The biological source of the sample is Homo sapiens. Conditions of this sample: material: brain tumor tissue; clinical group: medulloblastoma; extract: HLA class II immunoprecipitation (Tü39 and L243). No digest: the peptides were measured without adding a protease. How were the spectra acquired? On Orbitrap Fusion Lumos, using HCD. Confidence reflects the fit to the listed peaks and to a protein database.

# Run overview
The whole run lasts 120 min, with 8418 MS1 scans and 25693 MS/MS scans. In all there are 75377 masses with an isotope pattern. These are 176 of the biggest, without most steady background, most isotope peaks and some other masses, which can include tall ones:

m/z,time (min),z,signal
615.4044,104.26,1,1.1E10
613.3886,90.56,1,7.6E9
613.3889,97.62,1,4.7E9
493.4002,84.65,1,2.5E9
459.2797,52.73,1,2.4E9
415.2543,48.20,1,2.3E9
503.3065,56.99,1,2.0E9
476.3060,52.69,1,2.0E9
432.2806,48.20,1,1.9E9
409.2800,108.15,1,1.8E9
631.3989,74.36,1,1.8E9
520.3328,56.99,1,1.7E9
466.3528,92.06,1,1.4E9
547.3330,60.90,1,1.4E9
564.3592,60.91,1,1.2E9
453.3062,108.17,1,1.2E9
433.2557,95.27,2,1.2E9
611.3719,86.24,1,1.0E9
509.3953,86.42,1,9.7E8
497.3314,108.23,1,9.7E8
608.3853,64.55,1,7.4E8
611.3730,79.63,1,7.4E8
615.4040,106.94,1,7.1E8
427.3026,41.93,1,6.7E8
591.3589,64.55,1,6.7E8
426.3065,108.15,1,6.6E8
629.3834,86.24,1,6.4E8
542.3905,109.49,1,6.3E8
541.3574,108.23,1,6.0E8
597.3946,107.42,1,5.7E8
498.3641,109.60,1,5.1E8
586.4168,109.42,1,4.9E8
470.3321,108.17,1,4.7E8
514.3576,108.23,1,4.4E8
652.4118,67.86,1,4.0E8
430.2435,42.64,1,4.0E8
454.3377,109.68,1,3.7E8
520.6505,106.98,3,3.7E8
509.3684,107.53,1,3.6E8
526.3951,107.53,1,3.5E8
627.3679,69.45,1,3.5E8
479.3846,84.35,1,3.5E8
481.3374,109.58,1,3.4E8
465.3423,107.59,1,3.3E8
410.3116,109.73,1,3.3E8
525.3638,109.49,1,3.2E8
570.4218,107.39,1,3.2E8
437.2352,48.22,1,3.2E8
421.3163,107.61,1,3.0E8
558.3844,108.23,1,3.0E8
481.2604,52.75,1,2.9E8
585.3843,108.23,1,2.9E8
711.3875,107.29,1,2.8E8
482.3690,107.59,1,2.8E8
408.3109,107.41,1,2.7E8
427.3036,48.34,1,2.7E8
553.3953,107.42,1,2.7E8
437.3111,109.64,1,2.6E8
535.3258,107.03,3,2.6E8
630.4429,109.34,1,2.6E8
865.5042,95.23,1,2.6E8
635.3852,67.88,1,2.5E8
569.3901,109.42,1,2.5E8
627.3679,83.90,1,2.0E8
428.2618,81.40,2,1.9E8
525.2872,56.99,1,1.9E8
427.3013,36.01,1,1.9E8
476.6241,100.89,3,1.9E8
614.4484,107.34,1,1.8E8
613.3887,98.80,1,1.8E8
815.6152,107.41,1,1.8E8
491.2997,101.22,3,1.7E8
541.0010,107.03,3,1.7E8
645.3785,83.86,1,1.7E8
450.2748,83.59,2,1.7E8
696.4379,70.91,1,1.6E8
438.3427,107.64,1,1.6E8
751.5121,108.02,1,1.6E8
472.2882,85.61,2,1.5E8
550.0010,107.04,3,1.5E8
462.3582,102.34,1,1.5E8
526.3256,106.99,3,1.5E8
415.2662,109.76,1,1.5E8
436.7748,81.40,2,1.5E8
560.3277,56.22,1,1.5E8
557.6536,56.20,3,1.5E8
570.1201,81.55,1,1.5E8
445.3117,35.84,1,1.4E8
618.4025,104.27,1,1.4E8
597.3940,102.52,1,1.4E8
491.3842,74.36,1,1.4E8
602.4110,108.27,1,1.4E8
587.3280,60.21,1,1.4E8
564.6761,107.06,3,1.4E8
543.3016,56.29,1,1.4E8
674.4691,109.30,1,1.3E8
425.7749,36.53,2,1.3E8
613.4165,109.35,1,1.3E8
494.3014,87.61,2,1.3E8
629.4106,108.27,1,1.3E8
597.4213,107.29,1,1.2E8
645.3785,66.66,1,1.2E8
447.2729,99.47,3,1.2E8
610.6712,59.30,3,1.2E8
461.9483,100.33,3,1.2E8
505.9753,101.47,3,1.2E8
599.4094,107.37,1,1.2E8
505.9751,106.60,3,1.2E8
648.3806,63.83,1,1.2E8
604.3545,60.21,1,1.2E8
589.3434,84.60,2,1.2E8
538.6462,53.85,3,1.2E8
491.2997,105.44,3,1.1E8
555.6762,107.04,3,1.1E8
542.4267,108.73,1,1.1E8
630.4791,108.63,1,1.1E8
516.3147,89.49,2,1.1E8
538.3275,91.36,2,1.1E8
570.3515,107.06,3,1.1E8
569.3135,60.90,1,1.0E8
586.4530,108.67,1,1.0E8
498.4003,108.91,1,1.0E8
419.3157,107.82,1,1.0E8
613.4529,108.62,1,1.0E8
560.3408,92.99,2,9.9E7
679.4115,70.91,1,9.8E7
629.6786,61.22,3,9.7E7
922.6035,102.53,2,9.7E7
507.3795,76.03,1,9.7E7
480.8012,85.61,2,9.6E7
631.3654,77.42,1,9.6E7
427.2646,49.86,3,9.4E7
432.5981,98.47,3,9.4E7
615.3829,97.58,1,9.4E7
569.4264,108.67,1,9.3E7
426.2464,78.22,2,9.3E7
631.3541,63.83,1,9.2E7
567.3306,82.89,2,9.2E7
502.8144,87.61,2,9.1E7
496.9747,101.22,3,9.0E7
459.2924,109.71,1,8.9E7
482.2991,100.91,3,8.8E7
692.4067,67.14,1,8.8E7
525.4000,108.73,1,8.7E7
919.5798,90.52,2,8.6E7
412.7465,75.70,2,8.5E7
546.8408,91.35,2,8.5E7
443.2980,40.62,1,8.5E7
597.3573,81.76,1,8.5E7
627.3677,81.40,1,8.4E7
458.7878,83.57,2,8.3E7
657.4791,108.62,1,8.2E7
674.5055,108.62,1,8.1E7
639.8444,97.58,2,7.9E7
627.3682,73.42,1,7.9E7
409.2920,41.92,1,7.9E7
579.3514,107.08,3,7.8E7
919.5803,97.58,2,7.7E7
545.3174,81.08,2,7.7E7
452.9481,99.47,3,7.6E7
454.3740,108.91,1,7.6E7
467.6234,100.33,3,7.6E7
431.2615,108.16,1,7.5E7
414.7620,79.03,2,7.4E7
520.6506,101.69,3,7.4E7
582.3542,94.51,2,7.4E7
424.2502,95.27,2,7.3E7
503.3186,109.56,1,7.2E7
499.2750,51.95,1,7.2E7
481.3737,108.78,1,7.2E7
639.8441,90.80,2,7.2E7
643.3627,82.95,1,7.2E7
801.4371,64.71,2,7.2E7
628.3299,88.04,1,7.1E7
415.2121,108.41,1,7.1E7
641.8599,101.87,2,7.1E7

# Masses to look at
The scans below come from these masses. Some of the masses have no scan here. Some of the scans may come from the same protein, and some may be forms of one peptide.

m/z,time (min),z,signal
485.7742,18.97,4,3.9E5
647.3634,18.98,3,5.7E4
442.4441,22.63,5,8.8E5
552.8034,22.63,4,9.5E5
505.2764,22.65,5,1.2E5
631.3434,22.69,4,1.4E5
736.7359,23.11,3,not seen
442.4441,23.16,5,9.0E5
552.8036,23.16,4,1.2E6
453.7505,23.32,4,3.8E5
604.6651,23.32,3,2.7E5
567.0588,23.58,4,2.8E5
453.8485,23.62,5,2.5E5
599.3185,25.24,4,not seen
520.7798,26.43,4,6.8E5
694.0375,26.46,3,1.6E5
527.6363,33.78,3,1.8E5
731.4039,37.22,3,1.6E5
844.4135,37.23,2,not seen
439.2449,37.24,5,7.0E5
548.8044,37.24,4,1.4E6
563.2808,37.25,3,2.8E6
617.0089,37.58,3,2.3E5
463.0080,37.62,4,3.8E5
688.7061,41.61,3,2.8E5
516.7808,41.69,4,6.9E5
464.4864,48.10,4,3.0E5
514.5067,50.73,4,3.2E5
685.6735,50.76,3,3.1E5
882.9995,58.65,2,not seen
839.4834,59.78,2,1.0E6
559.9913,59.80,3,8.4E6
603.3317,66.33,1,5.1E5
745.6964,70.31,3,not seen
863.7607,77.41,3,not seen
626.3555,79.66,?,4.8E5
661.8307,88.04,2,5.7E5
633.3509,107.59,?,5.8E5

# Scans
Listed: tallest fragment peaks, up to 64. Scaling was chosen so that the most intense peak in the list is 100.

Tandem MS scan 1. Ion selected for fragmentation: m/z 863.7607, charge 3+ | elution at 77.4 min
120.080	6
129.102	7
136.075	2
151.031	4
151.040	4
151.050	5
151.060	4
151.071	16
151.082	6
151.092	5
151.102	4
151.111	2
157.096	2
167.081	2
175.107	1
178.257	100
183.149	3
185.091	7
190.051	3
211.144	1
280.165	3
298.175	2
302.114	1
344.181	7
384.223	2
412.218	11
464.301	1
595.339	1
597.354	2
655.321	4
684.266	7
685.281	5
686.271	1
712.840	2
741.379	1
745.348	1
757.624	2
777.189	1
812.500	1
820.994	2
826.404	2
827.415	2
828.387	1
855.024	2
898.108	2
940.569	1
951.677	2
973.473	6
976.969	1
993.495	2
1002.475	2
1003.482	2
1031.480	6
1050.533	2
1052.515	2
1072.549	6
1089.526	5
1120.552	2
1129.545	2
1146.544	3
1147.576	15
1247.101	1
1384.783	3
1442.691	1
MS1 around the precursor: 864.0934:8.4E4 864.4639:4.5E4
Best candidate: PSLNPDGFEKAASQPGELKDWFVG
Confidence: very likely
Annotation: 175.107 y2 +VG, 993.495 y8, 1147.576 y10 +PG, 1089.526 y20++, 1146.544 y21++ +N, 185.091 b2 +PS, 298.175 b3 +L, 412.218 b4 +N, 828.387 b8, 1442.691 b14, 167.081 b2-H2O, 280.165 b3-H2O, 712.840 b14-H2O++, 157.096 a2, 384.223 a4, 120.080 imm F

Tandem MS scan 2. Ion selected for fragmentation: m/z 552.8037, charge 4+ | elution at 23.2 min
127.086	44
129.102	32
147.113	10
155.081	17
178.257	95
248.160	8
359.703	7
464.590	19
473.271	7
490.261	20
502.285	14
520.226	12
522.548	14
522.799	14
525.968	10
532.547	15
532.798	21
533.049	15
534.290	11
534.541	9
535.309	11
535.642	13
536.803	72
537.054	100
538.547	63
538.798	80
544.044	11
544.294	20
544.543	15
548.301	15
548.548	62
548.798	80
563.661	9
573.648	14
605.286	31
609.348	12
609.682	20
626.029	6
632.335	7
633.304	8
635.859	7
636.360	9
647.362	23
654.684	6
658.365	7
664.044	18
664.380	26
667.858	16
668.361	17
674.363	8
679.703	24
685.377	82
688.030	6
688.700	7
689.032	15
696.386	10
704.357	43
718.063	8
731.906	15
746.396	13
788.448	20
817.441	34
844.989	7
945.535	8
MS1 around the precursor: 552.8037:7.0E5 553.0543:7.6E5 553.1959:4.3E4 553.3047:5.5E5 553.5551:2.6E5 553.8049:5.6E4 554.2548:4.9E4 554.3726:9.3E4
Best candidate: GPNNHLLKNM[+15.9949]KKIVDQNTK
Confidence: near certain
Annotation: 147.113 y1 +K, 248.160 y2 +T, 490.261 y4 +QN, 605.286 y5 +D, 704.357 y6 +V, 817.441 y7 +I, 945.535 y8 +K, 473.271 y8++, 667.858 y11++ +NM[+15.9949]K, 731.906 y12++ +K, 788.448 y13++ +L, 525.968 y13+++, 844.989 y14++ +L, 563.661 y14+++, 609.348 y15+++ +H, 647.362 y16+++ +N, 685.377 y17+++ +N, 538.547 y18++++ +P, 155.081 b2 +GP, 520.226 b5 +NNH, 633.304 b6 +L, 746.396 b7 +L, 632.335 b11++, 696.386 b12++ +K, 464.590 b12+++, 502.285 b13+++ +I, 535.309 b14+++ +V, 573.648 b15+++ +D, 688.030 b18+++ +QNT, 129.102 y1-H2O, 635.859 y11-CH4SO++, 127.086 a2, 536.803 parent-CH4SO++++, 548.301 parent-H2O++++, 548.548 parent-NH3++++, 535.642 b14+++ M+1, 537.054 parent-CH4SO++++ M+1, 538.798 y18++++ M+1, 548.798 parent-NH3++++ M+1, 609.682 y15+++ M+1, 636.360 y11-CH4SO++ M+1, 668.361 y11++ M+1

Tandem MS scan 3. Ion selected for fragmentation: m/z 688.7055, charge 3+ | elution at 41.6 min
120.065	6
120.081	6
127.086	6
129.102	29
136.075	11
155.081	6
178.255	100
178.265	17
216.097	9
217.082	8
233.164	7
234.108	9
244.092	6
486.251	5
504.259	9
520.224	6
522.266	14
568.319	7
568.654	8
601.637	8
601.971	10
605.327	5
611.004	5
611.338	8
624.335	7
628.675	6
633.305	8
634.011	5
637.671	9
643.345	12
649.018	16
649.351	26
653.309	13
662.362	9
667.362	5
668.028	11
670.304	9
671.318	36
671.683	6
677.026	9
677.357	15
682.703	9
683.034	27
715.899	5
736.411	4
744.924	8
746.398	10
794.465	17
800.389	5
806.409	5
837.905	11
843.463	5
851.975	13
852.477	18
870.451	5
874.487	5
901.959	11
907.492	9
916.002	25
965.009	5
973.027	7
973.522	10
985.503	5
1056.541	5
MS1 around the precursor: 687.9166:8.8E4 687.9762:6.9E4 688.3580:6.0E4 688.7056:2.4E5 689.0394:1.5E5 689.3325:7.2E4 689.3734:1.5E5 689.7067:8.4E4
Relative to scan 2, the neutral mass is about 144.09 Da lighter. Recurring here: scan 2's b2, b5, b6 and b7. Shifted by that mass, divided by the ion's charge: that scan's b12++ to 624.335 (b11++ here).
Best candidate: GPNNHLLKNMKKIVDQNT
Confidence: near certain
Annotation: 120.065 y1 +T, 234.108 y2 +N, 155.081 b2 +GP, 520.224 b5 +NNH, 633.305 b6 +L, 746.398 b7 +L, 874.487 b8 +K, 624.335 b11++ +NMK, 744.924 b13++ +KI, 794.465 b14++ +V, 851.975 b15++ +D, 916.002 b16++ +Q, 973.027 b17++ +N, 216.097 y2-H2O, 217.082 y2-NH3, 486.251 b9-NH3++, 736.411 b13-NH3++, 843.463 b15-NH3++, 907.492 b16-NH3++, 127.086 a2, 682.703 parent-H2O+++, 683.034 parent-NH3+++, 852.477 b15++ M+1, 973.522 b17++ M+1

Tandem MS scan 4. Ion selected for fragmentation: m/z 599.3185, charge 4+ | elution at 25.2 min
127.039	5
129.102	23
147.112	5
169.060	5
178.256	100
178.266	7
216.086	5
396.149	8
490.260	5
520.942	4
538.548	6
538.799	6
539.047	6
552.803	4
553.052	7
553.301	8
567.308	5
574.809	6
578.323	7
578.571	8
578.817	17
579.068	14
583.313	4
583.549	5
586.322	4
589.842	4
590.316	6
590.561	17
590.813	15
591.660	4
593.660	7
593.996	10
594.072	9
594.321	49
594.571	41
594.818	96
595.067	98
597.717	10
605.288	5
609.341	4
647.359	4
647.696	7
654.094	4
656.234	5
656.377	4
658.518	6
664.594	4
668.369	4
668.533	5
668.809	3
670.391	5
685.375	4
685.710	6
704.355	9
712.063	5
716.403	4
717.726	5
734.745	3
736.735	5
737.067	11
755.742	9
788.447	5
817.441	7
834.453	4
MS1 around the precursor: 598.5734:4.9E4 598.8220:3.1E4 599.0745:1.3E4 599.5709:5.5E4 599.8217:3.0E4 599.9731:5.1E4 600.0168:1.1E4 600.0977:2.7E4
Relative to scan 2, the neutral mass is about 186.06 Da heavier. The peaks in common include that scan's y5, y6, y7, y13++, y15+++, y16+++, y17+++ and y18++++.
Best candidate: EGGPNNHLLKNM[+15.9949]KKIVDQNTK
Confidence: near certain
Annotation: 147.112 y1 +K, 490.260 y4 +QNT, 605.288 y5 +D, 704.355 y6 +V, 817.441 y7 +I, 788.447 y13++, 609.341 y15+++ +HL, 647.359 y16+++ +N, 685.375 y17+++ +N, 717.726 y18+++ +P, 538.548 y18++++, 736.735 y19+++ +G, 552.803 y19++++, 755.742 y20+++ +G, 129.102 y1-H2O, 169.060 b2-H2O, 594.818 parent-H2O++++, 595.067 parent-NH3++++, 538.799 y18++++ M+1, 539.047 y18++++ M+2, 553.052 y19++++ M+1, 553.301 y19++++ M+2, 647.696 y16+++ M+1, 685.710 y17+++ M+1, 737.067 y19+++ M+1

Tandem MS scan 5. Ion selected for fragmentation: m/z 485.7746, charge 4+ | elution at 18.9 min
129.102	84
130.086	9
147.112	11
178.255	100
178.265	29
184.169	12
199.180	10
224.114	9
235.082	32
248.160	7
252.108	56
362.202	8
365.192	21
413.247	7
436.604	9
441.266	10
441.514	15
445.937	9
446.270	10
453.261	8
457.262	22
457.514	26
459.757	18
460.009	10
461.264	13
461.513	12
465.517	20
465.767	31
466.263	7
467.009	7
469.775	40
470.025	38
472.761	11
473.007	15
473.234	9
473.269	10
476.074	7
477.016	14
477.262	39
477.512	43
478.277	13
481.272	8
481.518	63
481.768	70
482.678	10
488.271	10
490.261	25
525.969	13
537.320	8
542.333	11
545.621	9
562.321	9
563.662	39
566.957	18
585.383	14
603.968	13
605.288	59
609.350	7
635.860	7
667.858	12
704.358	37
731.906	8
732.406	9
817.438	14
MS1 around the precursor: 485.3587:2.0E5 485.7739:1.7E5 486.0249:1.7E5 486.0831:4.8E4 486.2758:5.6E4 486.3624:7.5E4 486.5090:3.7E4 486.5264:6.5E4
Relative to scan 2, this peptide measures about 268.12 Da lighter. Recurring here: that scan's y6, y7, y8++, y11++, y12++, y13+++, y14+++ and y15+++. Moved by the same mass, divided by the ion's charge: scan 2's b5 to 252.108 (b2 here), b6 to 365.192 (b3 here), b7 to 478.277 (b4 here), b12++ to 562.321 (b9++ here), b14+++ to 445.937 (b11+++ here).
Best candidate: NHLLKNM[+15.9949]KKIVDQNTK
Confidence: near certain
Annotation: 147.112 y1 +K, 248.160 y2 +T, 362.202 y3 +N, 490.261 y4 +Q, 605.288 y5 +D, 704.358 y6 +V, 817.438 y7 +I, 473.269 y8++ +K, 537.320 y9++ +K, 667.858 y11++ +NM[+15.9949], 731.906 y12++ +K, 488.271 y12+++, 525.969 y13+++ +L, 563.662 y14+++ +L, 609.350 y15+++ +H, 457.262 y15++++, 252.108 b2 +NH, 365.192 b3 +L, 478.277 b4 +L, 562.321 b9++, 445.937 b11+++ +IV, 129.102 y1-H2O, 130.086 y1-NH3, 473.234 y4-NH3, 635.860 y11-CH4SO++, 235.082 b2-NH3, 224.114 a2, 469.775 parent-CH4SO++++, 481.272 parent-H2O++++, 481.518 parent-NH3++++, 446.270 b11+++ M+1, 457.514 y15++++ M+1, 470.025 parent-CH4SO++++ M+1, 481.768 parent-NH3++++ M+1, 732.406 y12++ M+1

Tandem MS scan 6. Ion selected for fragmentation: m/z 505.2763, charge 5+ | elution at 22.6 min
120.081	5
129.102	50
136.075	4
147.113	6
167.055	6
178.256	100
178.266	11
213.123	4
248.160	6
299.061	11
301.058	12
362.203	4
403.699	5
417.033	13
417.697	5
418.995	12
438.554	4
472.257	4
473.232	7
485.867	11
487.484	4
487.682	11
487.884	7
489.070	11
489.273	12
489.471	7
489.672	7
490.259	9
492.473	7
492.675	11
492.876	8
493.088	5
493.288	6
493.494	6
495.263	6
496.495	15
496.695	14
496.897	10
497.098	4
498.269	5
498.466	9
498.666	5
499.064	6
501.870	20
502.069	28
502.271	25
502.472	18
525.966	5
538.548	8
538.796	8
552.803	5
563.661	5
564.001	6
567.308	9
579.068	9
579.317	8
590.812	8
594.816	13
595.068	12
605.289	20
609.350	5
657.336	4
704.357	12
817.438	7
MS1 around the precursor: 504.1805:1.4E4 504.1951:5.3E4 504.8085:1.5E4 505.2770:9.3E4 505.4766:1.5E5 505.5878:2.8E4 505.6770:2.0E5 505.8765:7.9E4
Against scan 4, this peptide measures about 128.10 Da heavier. Shared peaks include scan 4's y1, y4, y5, y6, y7 and y15+++.
Best candidate: KEGGPNNHLLKNM[+15.9949]KKIVDQNTK
Confidence: near certain
Annotation: 147.113 y1 +K, 248.160 y2 +T, 362.203 y3 +N, 490.259 y4 +Q, 605.289 y5 +D, 704.357 y6 +V, 817.438 y7 +I, 525.966 y13+++, 563.661 y14+++ +L, 609.350 y15+++ +H, 417.697 b8++, 129.102 y1-H2O, 473.232 y4-NH3, 492.473 parent-CH4SO^5, 501.870 parent-NH3^5, 492.675 parent-CH4SO^5 M+1, 492.876 parent-CH4SO^5 M+2, 502.069 parent-NH3^5 M+1, 502.271 parent-NH3^5 M+2, 502.472 parent-NH3^5 M+3, 564.001 y14+++ M+1

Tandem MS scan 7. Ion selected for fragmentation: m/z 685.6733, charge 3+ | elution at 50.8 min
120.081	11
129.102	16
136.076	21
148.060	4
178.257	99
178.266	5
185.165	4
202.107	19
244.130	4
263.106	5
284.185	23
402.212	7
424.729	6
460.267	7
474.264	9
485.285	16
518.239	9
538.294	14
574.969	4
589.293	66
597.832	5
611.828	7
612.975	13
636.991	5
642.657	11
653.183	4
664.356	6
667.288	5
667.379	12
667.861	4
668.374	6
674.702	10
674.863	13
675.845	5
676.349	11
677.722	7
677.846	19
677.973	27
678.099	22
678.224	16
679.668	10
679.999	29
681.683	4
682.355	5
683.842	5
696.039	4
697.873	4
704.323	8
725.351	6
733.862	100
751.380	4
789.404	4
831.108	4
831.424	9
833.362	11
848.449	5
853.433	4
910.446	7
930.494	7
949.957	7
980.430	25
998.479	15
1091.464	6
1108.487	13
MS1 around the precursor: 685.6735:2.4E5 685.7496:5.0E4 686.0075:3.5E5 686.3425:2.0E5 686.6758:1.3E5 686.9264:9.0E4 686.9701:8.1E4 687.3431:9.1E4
Best candidate: RPRGFAYVQFEDVRDAE
Confidence: near certain
Annotation: 148.060 y1 +E, 589.293 y5, 704.323 y6 +D, 833.362 y7 +E, 980.430 y8 +F, 1108.487 y9 +Q, 949.957 y16++, 848.449 b7, 424.729 b7++, 474.264 b8++ +V, 538.294 b9++ +Q, 611.828 b10++ +F, 676.349 b11++ +E, 733.862 b12++ +D, 1091.464 y9-NH3, 667.379 b6-H2O, 831.424 b7-NH3, 930.494 b8-NH3, 725.351 b12-NH3++, 910.446 b15-NH3++, 679.668 parent-H2O+++, 679.999 parent-NH3+++, 120.081 imm F, 136.076 imm Y

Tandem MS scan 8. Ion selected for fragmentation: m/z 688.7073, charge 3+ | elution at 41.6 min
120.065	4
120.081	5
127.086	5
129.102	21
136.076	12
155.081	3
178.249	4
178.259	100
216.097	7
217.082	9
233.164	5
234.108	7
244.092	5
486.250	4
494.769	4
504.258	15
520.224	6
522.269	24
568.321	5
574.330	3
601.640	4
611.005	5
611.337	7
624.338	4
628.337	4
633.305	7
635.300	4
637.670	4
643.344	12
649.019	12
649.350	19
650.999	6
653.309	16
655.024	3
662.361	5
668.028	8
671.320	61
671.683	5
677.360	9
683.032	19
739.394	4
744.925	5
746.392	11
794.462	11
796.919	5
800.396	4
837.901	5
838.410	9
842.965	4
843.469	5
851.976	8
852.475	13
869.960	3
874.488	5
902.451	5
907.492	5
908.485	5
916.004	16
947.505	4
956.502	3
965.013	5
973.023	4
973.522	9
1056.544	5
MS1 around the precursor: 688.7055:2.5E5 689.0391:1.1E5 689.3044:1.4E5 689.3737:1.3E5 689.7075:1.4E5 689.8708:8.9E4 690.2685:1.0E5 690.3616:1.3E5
Same precursor as scan 3 and at about the same time. Shared peaks include scan 3's b11++, b13++, b14++, b15++, b16++, b17++, y1 and y2.
Best candidate: GPNNHLLKNMKKIVDQNT
Confidence: near certain
Annotation: 120.065 y1 +T, 234.108 y2 +N, 155.081 b2 +GP, 520.224 b5 +NNH, 633.305 b6 +L, 746.392 b7 +L, 874.488 b8 +K, 494.769 b9++ +N, 624.338 b11++ +MK, 744.925 b13++ +KI, 794.462 b14++ +V, 851.976 b15++ +D, 916.004 b16++ +Q, 973.023 b17++ +N, 216.097 y2-H2O, 217.082 y2-NH3, 486.250 b9-NH3++, 842.965 b15-H2O++, 907.492 b16-NH3++, 127.086 a2, 683.032 parent-NH3+++, 843.469 b15-H2O++ M+1, 852.475 b15++ M+1, 973.522 b17++ M+1

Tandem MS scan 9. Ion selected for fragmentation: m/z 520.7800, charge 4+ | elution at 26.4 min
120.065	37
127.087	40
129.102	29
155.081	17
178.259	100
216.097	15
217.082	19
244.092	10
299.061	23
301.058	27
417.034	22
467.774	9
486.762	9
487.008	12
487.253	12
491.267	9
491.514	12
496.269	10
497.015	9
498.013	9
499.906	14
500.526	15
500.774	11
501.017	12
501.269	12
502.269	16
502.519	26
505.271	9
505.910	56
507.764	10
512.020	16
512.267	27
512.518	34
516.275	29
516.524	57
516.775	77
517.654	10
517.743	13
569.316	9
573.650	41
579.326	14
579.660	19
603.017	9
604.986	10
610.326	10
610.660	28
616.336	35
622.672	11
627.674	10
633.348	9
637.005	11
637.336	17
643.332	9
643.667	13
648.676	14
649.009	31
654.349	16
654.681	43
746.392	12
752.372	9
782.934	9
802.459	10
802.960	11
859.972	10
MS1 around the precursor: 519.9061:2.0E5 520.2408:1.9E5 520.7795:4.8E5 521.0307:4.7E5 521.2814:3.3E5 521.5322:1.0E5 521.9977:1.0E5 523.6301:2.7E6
Compared with scan 8, this peptide measures about 15.99 Da heavier. The peaks in common include that scan's b2, b7 and y1. Shifted by that mass, divided by the ion's charge: that scan's b14++ to 802.459, b15++ to 859.972.
Best candidate: GPNNHLLKNM[+15.9949]KKIVDQNT
Confidence: very likely
Annotation: 120.065 y1 +T, 155.081 b2 +GP, 746.392 b7, 802.459 b14++, 859.972 b15++ +D, 573.650 b15+++, 616.336 b16+++ +Q, 654.349 b17+++ +N, 216.097 y2-H2O, 217.082 y2-NH3, 127.087 a2, 516.275 parent-H2O++++, 516.524 parent-NH3++++, 516.775 parent-NH3++++ M+1, 802.960 b14++ M+1

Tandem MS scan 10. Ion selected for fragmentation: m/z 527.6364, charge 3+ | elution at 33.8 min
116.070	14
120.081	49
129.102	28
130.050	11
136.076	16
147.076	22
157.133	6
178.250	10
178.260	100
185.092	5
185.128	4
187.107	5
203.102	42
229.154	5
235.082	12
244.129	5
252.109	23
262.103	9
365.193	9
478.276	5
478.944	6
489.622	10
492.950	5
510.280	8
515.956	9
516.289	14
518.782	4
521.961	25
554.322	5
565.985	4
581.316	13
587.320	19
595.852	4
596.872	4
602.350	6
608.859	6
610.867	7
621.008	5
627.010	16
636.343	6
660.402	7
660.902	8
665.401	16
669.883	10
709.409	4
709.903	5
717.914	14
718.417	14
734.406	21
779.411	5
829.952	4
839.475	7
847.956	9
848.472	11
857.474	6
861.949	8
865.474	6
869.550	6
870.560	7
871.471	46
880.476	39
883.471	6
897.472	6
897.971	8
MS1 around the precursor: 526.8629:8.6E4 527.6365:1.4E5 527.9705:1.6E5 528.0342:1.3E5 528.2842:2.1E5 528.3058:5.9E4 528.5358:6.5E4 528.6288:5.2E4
Relative to scan 5, this peptide measures about 359.18 Da lighter. Recurring here: scan 5's b2, b3 and b4. Moved by the same mass, divided by the ion's charge: scan 5's y15+++ to 489.622 (y12+++ here).
Best candidate: NHLLKNMKKIVDQ
Confidence: near certain
Annotation: 147.076 y1 +Q, 262.103 y2 +D, 602.350 y5 +KIV, 608.859 y10++, 665.401 y11++ +L, 489.622 y12+++ +H, 252.109 b2 +NH, 365.193 b3 +L, 478.276 b4 +L, 554.322 b9++, 610.867 b10++ +I, 660.402 b11++ +V, 717.914 b12++ +D, 130.050 y1-NH3, 235.082 b2-NH3, 521.961 parent-NH3+++, 660.902 b11++ M+1, 718.417 b12++ M+1

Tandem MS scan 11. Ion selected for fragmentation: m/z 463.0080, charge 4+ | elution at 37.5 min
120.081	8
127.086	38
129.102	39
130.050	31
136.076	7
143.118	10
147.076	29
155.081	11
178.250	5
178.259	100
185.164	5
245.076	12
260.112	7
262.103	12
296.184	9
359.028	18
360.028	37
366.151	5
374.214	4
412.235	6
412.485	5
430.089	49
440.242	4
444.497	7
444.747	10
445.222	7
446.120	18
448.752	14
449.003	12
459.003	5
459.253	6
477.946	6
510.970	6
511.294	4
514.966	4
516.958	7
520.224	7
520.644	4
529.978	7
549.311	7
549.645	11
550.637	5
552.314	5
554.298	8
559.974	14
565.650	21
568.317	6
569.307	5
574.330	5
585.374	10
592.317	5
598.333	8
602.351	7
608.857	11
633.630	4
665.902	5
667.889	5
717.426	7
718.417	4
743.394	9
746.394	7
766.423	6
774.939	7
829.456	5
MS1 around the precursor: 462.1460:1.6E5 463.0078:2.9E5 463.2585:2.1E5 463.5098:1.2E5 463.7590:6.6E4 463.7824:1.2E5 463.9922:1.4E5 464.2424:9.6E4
Compared with scan 3, the neutral mass is about 215.09 Da lighter. The peaks in common include scan 3's b2, b5 and b7.
Best candidate: GPNNHLLKNMKKIVDQ
Confidence: near certain
Annotation: 147.076 y1 +Q, 262.103 y2 +D, 602.351 y5 +KIV, 552.314 y9++, 608.857 y10++ +L, 565.650 y14+++, 448.752 y15++++ +P, 155.081 b2 +GP, 520.224 b5 +NNH, 746.394 b7 +LL, 529.978 b14+++, 568.317 b15+++ +D, 130.050 y1-NH3, 245.076 y2-NH3, 127.086 a2, 366.151 internal NNH, 449.003 y15++++ M+1

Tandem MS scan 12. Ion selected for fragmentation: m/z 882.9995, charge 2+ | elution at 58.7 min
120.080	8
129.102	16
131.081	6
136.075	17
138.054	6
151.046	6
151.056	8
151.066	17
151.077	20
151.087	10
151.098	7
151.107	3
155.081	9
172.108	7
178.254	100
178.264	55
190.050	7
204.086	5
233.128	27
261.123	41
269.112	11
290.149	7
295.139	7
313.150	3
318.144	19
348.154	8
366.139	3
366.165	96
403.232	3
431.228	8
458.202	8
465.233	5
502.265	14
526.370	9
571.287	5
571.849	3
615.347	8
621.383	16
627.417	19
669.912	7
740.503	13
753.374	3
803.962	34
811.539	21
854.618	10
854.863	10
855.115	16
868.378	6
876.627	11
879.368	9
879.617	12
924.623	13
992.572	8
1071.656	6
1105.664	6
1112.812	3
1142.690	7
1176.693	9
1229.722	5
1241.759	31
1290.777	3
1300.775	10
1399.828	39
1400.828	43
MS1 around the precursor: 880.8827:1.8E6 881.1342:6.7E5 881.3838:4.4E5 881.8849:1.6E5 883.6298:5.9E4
Best candidate: SAPGYLAITKKVAVPYS
Confidence: near certain
Annotation: 269.112 y2 +YS, 366.165 y3 +P, 465.233 y4 +V, 992.572 y9, 1105.664 y10 +I, 1176.693 y11 +A, 803.962 y15++, 313.150 b4, 1229.722 b12, 1399.828 b14 +AV, 348.154 y3-H2O, 295.139 b4-H2O, 458.202 b5-H2O, 571.287 b6-H2O, 131.081 a2, 318.144 internal PGY, 431.228 internal PGYL, 502.265 internal PGYLA, 615.347 internal PGYLAI, 136.075 imm Y, 1400.828 b14 M+1

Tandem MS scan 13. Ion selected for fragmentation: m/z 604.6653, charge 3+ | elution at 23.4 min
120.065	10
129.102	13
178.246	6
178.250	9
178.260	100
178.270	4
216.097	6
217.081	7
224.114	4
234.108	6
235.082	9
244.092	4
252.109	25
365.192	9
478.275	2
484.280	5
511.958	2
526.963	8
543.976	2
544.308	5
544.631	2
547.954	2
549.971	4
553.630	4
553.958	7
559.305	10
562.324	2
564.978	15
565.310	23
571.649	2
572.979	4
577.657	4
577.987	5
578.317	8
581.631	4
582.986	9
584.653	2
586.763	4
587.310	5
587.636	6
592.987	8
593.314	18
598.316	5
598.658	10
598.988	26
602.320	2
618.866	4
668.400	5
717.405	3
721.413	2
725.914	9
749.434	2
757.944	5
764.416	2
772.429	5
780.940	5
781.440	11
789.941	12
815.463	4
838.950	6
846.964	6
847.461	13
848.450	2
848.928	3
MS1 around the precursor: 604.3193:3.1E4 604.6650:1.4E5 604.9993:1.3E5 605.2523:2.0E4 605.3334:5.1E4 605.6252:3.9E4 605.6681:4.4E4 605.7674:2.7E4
Compared with scan 5, the neutral mass is about 128.10 Da lighter. Recurring here: that scan's b2, b3, b4 and b9++. Shifted by that mass: scan 5's y2 to 120.065 (y1 here), y3 to 234.108 (y2 here).
Best candidate: NHLLKNM[+15.9949]KKIVDQNT
Confidence: near certain
Annotation: 120.065 y1 +T, 234.108 y2 +N, 780.940 y13++, 252.109 b2 +NH, 365.192 b3 +L, 478.275 b4 +L, 562.324 b9++, 618.866 b10++ +I, 668.400 b11++ +V, 725.914 b12++ +D, 789.941 b13++ +Q, 846.964 b14++ +N, 216.097 y2-H2O, 217.081 y2-NH3, 772.429 y13-NH3++, 235.082 b2-NH3, 717.405 b12-NH3++, 224.114 a2, 598.658 parent-H2O+++, 598.988 parent-NH3+++

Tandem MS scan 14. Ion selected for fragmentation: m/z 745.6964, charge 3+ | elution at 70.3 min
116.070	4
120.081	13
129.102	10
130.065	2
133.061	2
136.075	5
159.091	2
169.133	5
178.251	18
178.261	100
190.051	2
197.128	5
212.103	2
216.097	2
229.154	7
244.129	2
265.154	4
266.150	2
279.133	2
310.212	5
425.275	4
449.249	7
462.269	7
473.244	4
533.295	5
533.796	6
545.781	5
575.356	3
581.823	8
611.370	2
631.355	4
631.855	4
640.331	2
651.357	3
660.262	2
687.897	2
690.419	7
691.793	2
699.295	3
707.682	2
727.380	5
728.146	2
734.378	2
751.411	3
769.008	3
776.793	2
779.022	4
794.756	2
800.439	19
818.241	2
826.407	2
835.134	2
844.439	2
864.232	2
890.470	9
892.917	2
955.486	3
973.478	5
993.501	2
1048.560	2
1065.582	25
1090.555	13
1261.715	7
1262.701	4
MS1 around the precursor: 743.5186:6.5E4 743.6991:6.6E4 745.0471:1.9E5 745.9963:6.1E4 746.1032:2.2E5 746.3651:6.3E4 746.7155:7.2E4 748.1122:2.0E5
Best candidate: NPDGFEKAASQPGELKDWFV
Confidence: very likely
Annotation: 265.154 y2 +FV, 993.501 y8, 1090.555 y9 +P, 545.781 y9++, 707.682 y19+++, 212.103 b2 +NP, 660.262 b6, 892.917 b17++, 826.407 b16-H2O++, 120.081 imm F, 159.091 imm W

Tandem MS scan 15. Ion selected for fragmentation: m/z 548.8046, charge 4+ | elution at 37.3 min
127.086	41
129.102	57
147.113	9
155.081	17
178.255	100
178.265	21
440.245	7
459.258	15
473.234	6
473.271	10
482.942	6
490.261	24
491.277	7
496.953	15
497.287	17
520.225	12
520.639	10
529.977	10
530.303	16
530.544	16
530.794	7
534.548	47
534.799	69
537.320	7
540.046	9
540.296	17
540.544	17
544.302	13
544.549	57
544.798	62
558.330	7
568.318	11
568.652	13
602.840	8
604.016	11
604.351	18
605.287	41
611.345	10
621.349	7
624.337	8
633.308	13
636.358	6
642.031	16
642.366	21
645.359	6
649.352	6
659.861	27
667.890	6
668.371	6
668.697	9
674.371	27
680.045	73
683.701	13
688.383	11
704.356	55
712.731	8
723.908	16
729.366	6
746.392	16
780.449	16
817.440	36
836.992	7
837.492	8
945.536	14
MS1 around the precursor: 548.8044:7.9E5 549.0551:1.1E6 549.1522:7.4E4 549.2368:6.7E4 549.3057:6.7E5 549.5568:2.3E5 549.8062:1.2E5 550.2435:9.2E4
Against scan 2, this peptide measures about 16.00 Da lighter. The peaks in common include that scan's b7, y1, y4, y5, y6, y7, y8 and y8++. Shifted by that mass, divided by the ion's charge: that scan's b11++ to 624.337, b12++ to 688.383, b12+++ to 459.258, b13+++ to 496.953, b14+++ to 529.977.
Best candidate: GPNNHLLKNMKKIVDQNTK
Confidence: near certain
Annotation: 147.113 y1 +K, 490.261 y4 +QNT, 605.287 y5 +D, 704.356 y6 +V, 817.440 y7 +I, 945.536 y8 +K, 473.271 y8++, 537.320 y9++ +K, 602.840 y10++ +M, 659.861 y11++ +N, 440.245 y11+++, 723.908 y12++ +K, 482.942 y12+++, 780.449 y13++ +L, 520.639 y13+++, 836.992 y14++ +L, 558.330 y14+++, 604.016 y15+++ +H, 642.031 y16+++ +N, 680.045 y17+++ +N, 534.548 y18++++ +P, 155.081 b2 +GP, 520.225 b5 +NNH, 633.308 b6 +L, 746.392 b7 +L, 624.337 b11++, 688.383 b12++ +K, 459.258 b12+++, 496.953 b13+++ +I, 529.977 b14+++ +V, 568.318 b15+++ +D, 129.102 y1-H2O, 473.234 y4-NH3, 729.366 b7-NH3, 127.086 a2, 544.302 parent-H2O++++, 544.549 parent-NH3++++, 497.287 b13+++ M+1, 534.799 y18++++ M+1, 544.798 parent-NH3++++ M+1, 568.652 b15+++ M+1, 604.351 y15+++ M+1, 642.366 y16+++ M+1, 837.492 y14++ M+1

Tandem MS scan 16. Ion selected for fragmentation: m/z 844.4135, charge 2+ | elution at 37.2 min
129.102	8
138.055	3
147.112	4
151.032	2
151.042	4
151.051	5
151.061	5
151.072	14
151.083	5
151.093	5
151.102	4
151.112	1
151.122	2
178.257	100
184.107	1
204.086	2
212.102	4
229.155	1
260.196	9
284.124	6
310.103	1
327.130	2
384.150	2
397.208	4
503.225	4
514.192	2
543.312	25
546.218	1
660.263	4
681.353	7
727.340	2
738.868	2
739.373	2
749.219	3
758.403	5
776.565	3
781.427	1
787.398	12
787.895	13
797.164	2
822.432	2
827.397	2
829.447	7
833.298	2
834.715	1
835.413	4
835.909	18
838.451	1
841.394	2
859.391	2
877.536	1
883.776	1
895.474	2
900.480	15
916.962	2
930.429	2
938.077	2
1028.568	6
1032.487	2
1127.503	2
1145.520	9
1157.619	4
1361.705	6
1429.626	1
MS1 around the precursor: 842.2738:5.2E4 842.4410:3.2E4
Compared with scan 14, this peptide measures about 547.25 Da lighter. The peaks in common include scan 14's b2 and b6. Moved by the same mass: scan 14's y9 to 543.312 (y5 here).
Best candidate: NPDGFEKAASQPGELK
Confidence: very likely
Annotation: 147.112 y1 +K, 260.196 y2 +L, 543.312 y5 +PGE, 758.403 y7 +SQ, 829.447 y8 +A, 900.480 y9 +A, 1028.568 y10 +K, 1157.619 y11 +E, 1361.705 y13 +GF, 681.353 y13++, 738.868 y14++ +D, 787.398 y15++ +P, 212.102 b2 +NP, 327.130 b3 +D, 384.150 b4 +G, 660.263 b6 +FE, 859.391 b8 +KA, 930.429 b9 +A, 1145.520 b11 +SQ, 129.102 y1-H2O, 310.103 b3-NH3, 514.192 b5-NH3, 1127.503 b11-H2O, 184.107 a2, 835.413 parent-H2O++, 835.909 parent-NH3++, 284.124 internal PGE, 397.208 internal PGEL, 546.218 internal PDGFE, 739.373 y14++ M+1, 787.895 y15++ M+1

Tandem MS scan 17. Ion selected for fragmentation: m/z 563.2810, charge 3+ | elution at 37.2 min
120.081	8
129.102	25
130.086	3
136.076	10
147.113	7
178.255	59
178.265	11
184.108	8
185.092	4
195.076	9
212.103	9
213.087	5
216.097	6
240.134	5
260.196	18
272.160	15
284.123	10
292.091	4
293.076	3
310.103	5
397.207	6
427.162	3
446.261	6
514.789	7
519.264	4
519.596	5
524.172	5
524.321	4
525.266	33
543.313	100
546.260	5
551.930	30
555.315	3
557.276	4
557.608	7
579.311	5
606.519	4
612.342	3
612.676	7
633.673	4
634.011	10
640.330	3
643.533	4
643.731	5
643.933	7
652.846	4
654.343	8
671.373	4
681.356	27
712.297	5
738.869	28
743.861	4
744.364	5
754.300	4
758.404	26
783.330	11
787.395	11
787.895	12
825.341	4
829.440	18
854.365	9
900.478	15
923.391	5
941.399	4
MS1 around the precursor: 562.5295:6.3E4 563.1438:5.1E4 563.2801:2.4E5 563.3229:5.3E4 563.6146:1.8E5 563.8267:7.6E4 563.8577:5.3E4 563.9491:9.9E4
Same neutral mass as scan 16, in a different charge state and at about the same time. Shared peaks include that scan's y2, y5, y7, y8, y9, y13++, y14++ and y15++.
Best candidate: NPDGFEKAASQPGELK
Confidence: near certain
Annotation: 147.113 y1 +K, 260.196 y2 +L, 446.261 y4 +GE, 543.313 y5 +P, 272.160 y5++, 671.373 y6 +Q, 758.404 y7 +S, 829.440 y8 +A, 900.478 y9 +A, 514.789 y10++ +K, 579.311 y11++ +E, 652.846 y12++ +F, 681.356 y13++ +G, 738.869 y14++ +D, 787.395 y15++ +P, 525.266 y15+++, 212.103 b2 +NP, 129.102 y1-H2O, 130.086 y1-NH3, 654.343 y6-NH3, 195.076 b2-NH3, 310.103 b3-NH3, 184.108 a2, 557.276 parent-H2O+++, 557.608 parent-NH3+++, 185.092 internal PD-CO, 213.087 internal PD, 216.097 internal SQ, 284.123 internal PGE, 397.207 internal PGEL, 120.081 imm F, 787.895 y15++ M+1

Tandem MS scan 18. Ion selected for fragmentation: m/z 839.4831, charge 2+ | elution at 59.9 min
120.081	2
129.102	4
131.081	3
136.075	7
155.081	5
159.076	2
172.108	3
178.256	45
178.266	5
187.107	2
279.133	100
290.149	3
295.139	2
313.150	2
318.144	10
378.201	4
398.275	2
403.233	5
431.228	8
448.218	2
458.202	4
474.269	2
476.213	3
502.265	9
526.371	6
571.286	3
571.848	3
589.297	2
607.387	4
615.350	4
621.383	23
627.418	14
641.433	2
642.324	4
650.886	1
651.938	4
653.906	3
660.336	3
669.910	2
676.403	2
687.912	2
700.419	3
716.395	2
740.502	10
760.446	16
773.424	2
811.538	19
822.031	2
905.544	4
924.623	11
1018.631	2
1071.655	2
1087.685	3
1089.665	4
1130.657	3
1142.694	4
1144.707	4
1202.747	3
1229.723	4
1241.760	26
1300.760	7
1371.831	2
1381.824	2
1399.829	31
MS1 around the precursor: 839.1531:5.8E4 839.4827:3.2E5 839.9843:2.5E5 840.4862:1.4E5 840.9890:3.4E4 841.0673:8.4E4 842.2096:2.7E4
Relative to scan 12, the neutral mass is about 87.03 Da lighter. The peaks in common include scan 12's b4, b12 and b14. Shifted by that mass: scan 12's y3 to 279.133 (y2 here), y4 to 378.201 (y3 here), y9 to 905.544 (y8 here), y10 to 1018.631 (y9 here), y11 to 1089.665 (y10 here).
Best candidate: SAPGYLAITKKVAVPY
Confidence: near certain
Annotation: 279.133 y2 +PY, 378.201 y3 +V, 676.403 y6 +KVA, 905.544 y8 +TK, 1018.631 y9 +I, 1089.665 y10 +A, 1202.747 y11 +L, 760.446 y14++ +PGY, 159.076 b2 +SA, 313.150 b4 +PG, 476.213 b5 +Y, 589.297 b6 +L, 660.336 b7 +A, 773.424 b8 +I, 1130.657 b11 +TKK, 1229.723 b12 +V, 1300.760 b13 +A, 650.886 b13++, 1399.829 b14 +V, 700.419 b14++, 431.228 y4-H2O, 1071.655 y10-H2O, 295.139 b4-H2O, 458.202 b5-H2O, 571.286 b6-H2O, 642.324 b7-H2O, 1381.824 b14-H2O, 131.081 a2, 448.218 a5, 1371.831 a14, 155.081 internal PG, 318.144 internal PGY, 398.275 internal KVAV, 502.265 internal PGYLA, 615.350 internal PGYLAI, 136.075 imm Y

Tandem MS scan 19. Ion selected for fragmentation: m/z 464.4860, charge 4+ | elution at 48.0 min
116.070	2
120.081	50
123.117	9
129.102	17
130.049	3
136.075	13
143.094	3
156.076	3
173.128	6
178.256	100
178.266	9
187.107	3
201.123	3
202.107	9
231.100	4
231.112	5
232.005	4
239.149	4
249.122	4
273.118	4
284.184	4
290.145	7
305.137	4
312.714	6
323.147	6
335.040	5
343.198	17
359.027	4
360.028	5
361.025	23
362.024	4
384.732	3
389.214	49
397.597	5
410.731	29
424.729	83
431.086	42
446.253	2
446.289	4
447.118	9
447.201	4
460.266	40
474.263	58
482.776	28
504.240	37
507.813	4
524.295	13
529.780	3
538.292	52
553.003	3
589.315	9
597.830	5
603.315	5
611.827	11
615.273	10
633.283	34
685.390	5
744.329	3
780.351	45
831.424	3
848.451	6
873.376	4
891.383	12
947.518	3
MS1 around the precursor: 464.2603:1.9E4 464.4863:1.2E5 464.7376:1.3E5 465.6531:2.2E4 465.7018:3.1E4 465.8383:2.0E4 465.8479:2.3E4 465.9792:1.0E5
Relative to scan 7, the neutral mass is about 200.08 Da lighter. Shared peaks include scan 7's b7, b7++, b8++, b9++ and b10++. Shifted by that mass: that scan's y5 to 389.214 (y3 here), y6 to 504.240 (y4 here), y7 to 633.283 (y5 here), y8 to 780.351 (y6 here).
Best candidate: RPRGFAYVQFEDVRD
Confidence: near certain
Annotation: 290.145 y2 +RD, 389.214 y3 +V, 504.240 y4 +D, 633.283 y5 +E, 780.351 y6 +F, 685.390 b6, 343.198 b6++, 848.451 b7 +Y, 424.729 b7++, 947.518 b8 +V, 474.263 b8++, 538.292 b9++ +Q, 611.827 b10++ +F, 273.118 y2-NH3, 615.273 y5-H2O, 891.383 y7-NH3, 831.424 b7-NH3, 529.780 b9-NH3++, 603.315 b10-NH3++, 120.081 imm F, 136.075 imm Y

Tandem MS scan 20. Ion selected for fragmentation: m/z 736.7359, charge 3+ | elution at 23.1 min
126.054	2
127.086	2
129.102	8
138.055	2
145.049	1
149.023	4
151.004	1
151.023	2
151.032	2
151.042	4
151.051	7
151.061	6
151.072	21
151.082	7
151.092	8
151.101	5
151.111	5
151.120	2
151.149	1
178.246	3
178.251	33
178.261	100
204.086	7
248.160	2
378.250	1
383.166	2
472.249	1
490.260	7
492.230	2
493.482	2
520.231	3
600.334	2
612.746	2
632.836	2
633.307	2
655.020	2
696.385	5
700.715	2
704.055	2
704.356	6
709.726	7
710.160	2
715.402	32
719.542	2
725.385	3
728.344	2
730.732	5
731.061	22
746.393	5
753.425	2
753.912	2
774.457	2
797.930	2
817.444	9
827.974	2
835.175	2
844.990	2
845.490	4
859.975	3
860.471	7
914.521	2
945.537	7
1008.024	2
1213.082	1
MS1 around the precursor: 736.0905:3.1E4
The same neutral mass as scan 2, at another charge and at about the same time. Recurring here: scan 2's b7, b12++, y2, y4, y6, y7, y8 and y14++.
Best candidate: GPNNHLLKNM[+15.9949]KKIVDQNTK
Confidence: near certain
Annotation: 248.160 y2 +TK, 490.260 y4 +QN, 704.356 y6 +VD, 817.444 y7 +I, 945.537 y8 +K, 844.990 y14++, 383.166 b4, 520.231 b5 +H, 633.307 b6 +L, 746.393 b7 +L, 696.385 b12++, 859.975 b15++ +IVD, 129.102 y1-H2O, 472.249 y4-H2O, 127.086 a2, 492.230 a5, 715.402 parent-CH4SO+++, 730.732 parent-H2O+++, 731.061 parent-NH3+++

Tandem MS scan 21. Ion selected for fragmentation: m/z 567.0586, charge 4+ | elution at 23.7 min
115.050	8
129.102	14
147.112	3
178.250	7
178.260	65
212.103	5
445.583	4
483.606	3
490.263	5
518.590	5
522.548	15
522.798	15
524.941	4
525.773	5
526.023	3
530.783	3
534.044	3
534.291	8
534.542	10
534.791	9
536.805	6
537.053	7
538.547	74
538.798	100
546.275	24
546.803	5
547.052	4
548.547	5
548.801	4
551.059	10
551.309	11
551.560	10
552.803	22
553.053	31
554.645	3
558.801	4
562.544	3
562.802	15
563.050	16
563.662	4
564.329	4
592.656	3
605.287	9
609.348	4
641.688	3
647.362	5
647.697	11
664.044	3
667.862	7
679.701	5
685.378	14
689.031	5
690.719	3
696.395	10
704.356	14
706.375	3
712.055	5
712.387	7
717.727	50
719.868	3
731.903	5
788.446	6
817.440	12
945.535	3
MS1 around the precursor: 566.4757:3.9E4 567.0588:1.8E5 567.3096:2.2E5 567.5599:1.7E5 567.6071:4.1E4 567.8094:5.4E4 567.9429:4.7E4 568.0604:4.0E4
Against scan 20, this peptide measures about 57.02 Da heavier. Shared peaks include scan 20's y4, y6, y7 and y8.
Best candidate: GGPNNHLLKNM[+15.9949]KKIVDQNTK
Confidence: near certain
Annotation: 147.112 y1 +K, 490.263 y4 +QNT, 605.287 y5 +D, 704.356 y6 +V, 817.440 y7 +I, 945.535 y8 +K, 667.862 y11++ +NM[+15.9949]K, 731.903 y12++ +K, 788.446 y13++ +L, 563.662 y14+++ +L, 609.348 y15+++ +H, 647.362 y16+++ +N, 685.378 y17+++ +N, 717.727 y18+++ +P, 538.547 y18++++, 552.803 y19++++ +G, 115.050 b2 +GG, 212.103 b3 +P, 592.656 b16+++, 129.102 y1-H2O, 551.059 parent-CH4SO++++, 562.802 parent-NH3++++, 538.798 y18++++ M+1, 551.309 parent-CH4SO++++ M+1, 551.560 parent-CH4SO++++ M+2, 553.053 y19++++ M+1, 563.050 parent-NH3++++ M+1, 647.697 y16+++ M+1

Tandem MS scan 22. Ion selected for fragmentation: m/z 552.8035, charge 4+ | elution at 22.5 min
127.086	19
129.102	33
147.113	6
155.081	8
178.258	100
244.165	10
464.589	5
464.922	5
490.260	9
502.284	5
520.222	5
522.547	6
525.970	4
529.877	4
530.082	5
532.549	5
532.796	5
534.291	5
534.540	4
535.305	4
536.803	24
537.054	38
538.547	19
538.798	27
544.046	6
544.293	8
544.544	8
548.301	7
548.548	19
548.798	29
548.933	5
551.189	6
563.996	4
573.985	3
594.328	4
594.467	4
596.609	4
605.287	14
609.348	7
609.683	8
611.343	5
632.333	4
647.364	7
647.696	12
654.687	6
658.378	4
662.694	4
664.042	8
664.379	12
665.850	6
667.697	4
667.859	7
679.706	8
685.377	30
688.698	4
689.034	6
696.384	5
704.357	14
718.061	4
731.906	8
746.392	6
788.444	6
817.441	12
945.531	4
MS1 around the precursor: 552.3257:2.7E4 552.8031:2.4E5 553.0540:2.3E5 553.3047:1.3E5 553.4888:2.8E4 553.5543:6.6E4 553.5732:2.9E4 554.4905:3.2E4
The same precursor as scan 2. Recurring here: scan 2's y11++, y12++, y13++, y13+++, y15+++, y16+++, y17+++ and y18++++.
Best candidate: GPNNHLLKNM[+15.9949]KKIVDQNTK
Confidence: near certain
Annotation: 147.113 y1 +K, 490.260 y4 +QNT, 605.287 y5 +D, 704.357 y6 +V, 817.441 y7 +I, 945.531 y8 +K, 667.859 y11++ +NM[+15.9949]K, 731.906 y12++ +K, 788.444 y13++ +L, 525.970 y13+++, 609.348 y15+++ +HL, 647.364 y16+++ +N, 685.377 y17+++ +N, 538.547 y18++++ +P, 155.081 b2 +GP, 520.222 b5 +NNH, 746.392 b7 +LL, 632.333 b11++, 696.384 b12++ +K, 464.589 b12+++, 502.284 b13+++ +I, 535.305 b14+++ +V, 129.102 y1-H2O, 127.086 a2, 536.803 parent-CH4SO++++, 548.301 parent-H2O++++, 548.548 parent-NH3++++, 464.922 b12+++ M+1, 537.054 parent-CH4SO++++ M+1, 538.798 y18++++ M+1, 548.798 parent-NH3++++ M+1, 609.683 y15+++ M+1, 647.696 y16+++ M+1

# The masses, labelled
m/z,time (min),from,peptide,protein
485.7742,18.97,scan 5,NHLLKNM[+15.9949]KKIVDQNTK,CPE
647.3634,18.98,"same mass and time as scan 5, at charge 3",NHLLKNM[+15.9949]KKIVDQNTK,CPE
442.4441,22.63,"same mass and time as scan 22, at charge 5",GPNNHLLKNM[+15.9949]KKIVDQNTK,CPE
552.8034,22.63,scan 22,GPNNHLLKNM[+15.9949]KKIVDQNTK,CPE
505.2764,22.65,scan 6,KEGGPNNHLLKNM[+15.9949]KKIVDQNTK,CPE
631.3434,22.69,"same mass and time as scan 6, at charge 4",KEGGPNNHLLKNM[+15.9949]KKIVDQNTK,CPE
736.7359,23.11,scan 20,GPNNHLLKNM[+15.9949]KKIVDQNTK,CPE
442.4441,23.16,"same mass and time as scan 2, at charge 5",GPNNHLLKNM[+15.9949]KKIVDQNTK,CPE
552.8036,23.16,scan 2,GPNNHLLKNM[+15.9949]KKIVDQNTK,CPE
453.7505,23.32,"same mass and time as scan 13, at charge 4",NHLLKNM[+15.9949]KKIVDQNT,CPE
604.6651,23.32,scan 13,NHLLKNM[+15.9949]KKIVDQNT,CPE
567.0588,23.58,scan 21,GGPNNHLLKNM[+15.9949]KKIVDQNTK,CPE
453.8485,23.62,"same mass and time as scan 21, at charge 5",GGPNNHLLKNM[+15.9949]KKIVDQNTK,CPE
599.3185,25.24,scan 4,EGGPNNHLLKNM[+15.9949]KKIVDQNTK,CPE
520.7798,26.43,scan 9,GPNNHLLKNM[+15.9949]KKIVDQNT,CPE
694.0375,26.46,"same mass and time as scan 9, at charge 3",GPNNHLLKNM[+15.9949]KKIVDQNT,CPE
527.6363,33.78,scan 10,NHLLKNMKKIVDQ,CPE
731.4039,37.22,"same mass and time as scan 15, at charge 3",GPNNHLLKNMKKIVDQNTK,CPE
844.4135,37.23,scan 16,NPDGFEKAASQPGELK,CPE
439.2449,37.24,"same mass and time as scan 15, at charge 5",GPNNHLLKNMKKIVDQNTK,CPE
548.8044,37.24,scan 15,GPNNHLLKNMKKIVDQNTK,CPE
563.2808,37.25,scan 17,NPDGFEKAASQPGELK,CPE
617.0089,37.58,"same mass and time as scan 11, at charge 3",GPNNHLLKNMKKIVDQ,CPE
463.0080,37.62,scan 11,GPNNHLLKNMKKIVDQ,CPE
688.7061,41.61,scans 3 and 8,GPNNHLLKNMKKIVDQNT,CPE
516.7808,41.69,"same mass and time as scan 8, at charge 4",GPNNHLLKNMKKIVDQNT,CPE
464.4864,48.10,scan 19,RPRGFAYVQFEDVRD,SRSF10 (or a close relative)
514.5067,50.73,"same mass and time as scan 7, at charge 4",RPRGFAYVQFEDVRDAE,SRSF10 (or a close relative)
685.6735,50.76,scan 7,RPRGFAYVQFEDVRDAE,SRSF10 (or a close relative)
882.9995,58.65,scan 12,SAPGYLAITKKVAVPYS,CPE
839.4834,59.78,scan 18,SAPGYLAITKKVAVPY,CPE
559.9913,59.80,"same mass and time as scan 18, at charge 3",SAPGYLAITKKVAVPY,CPE
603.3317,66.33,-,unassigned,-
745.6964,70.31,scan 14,NPDGFEKAASQPGELKDWFV,CPE
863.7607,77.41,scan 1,PSLNPDGFEKAASQPGELKDWFVG,CPE
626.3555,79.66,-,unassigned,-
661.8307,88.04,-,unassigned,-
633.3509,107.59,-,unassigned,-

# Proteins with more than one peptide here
- Scans 1, 2, 3, 4, 5, 6, 8, 9, 10, 11, 12, 13, 14, 15, 16, 17, 18, 20, 21 and 22: 14 peptides of Carboxypeptidase E (CPE, P16870). These scans cover residues 155-178, 203-224 and 424-440 of its 476 residues.
- Scans 7 and 19: 2 peptides of Serine/arginine-rich splicing factor 10 (SRSF10, O75494). These scans cover residues 49-65 of its 262 residues. Each could also come from a close relative.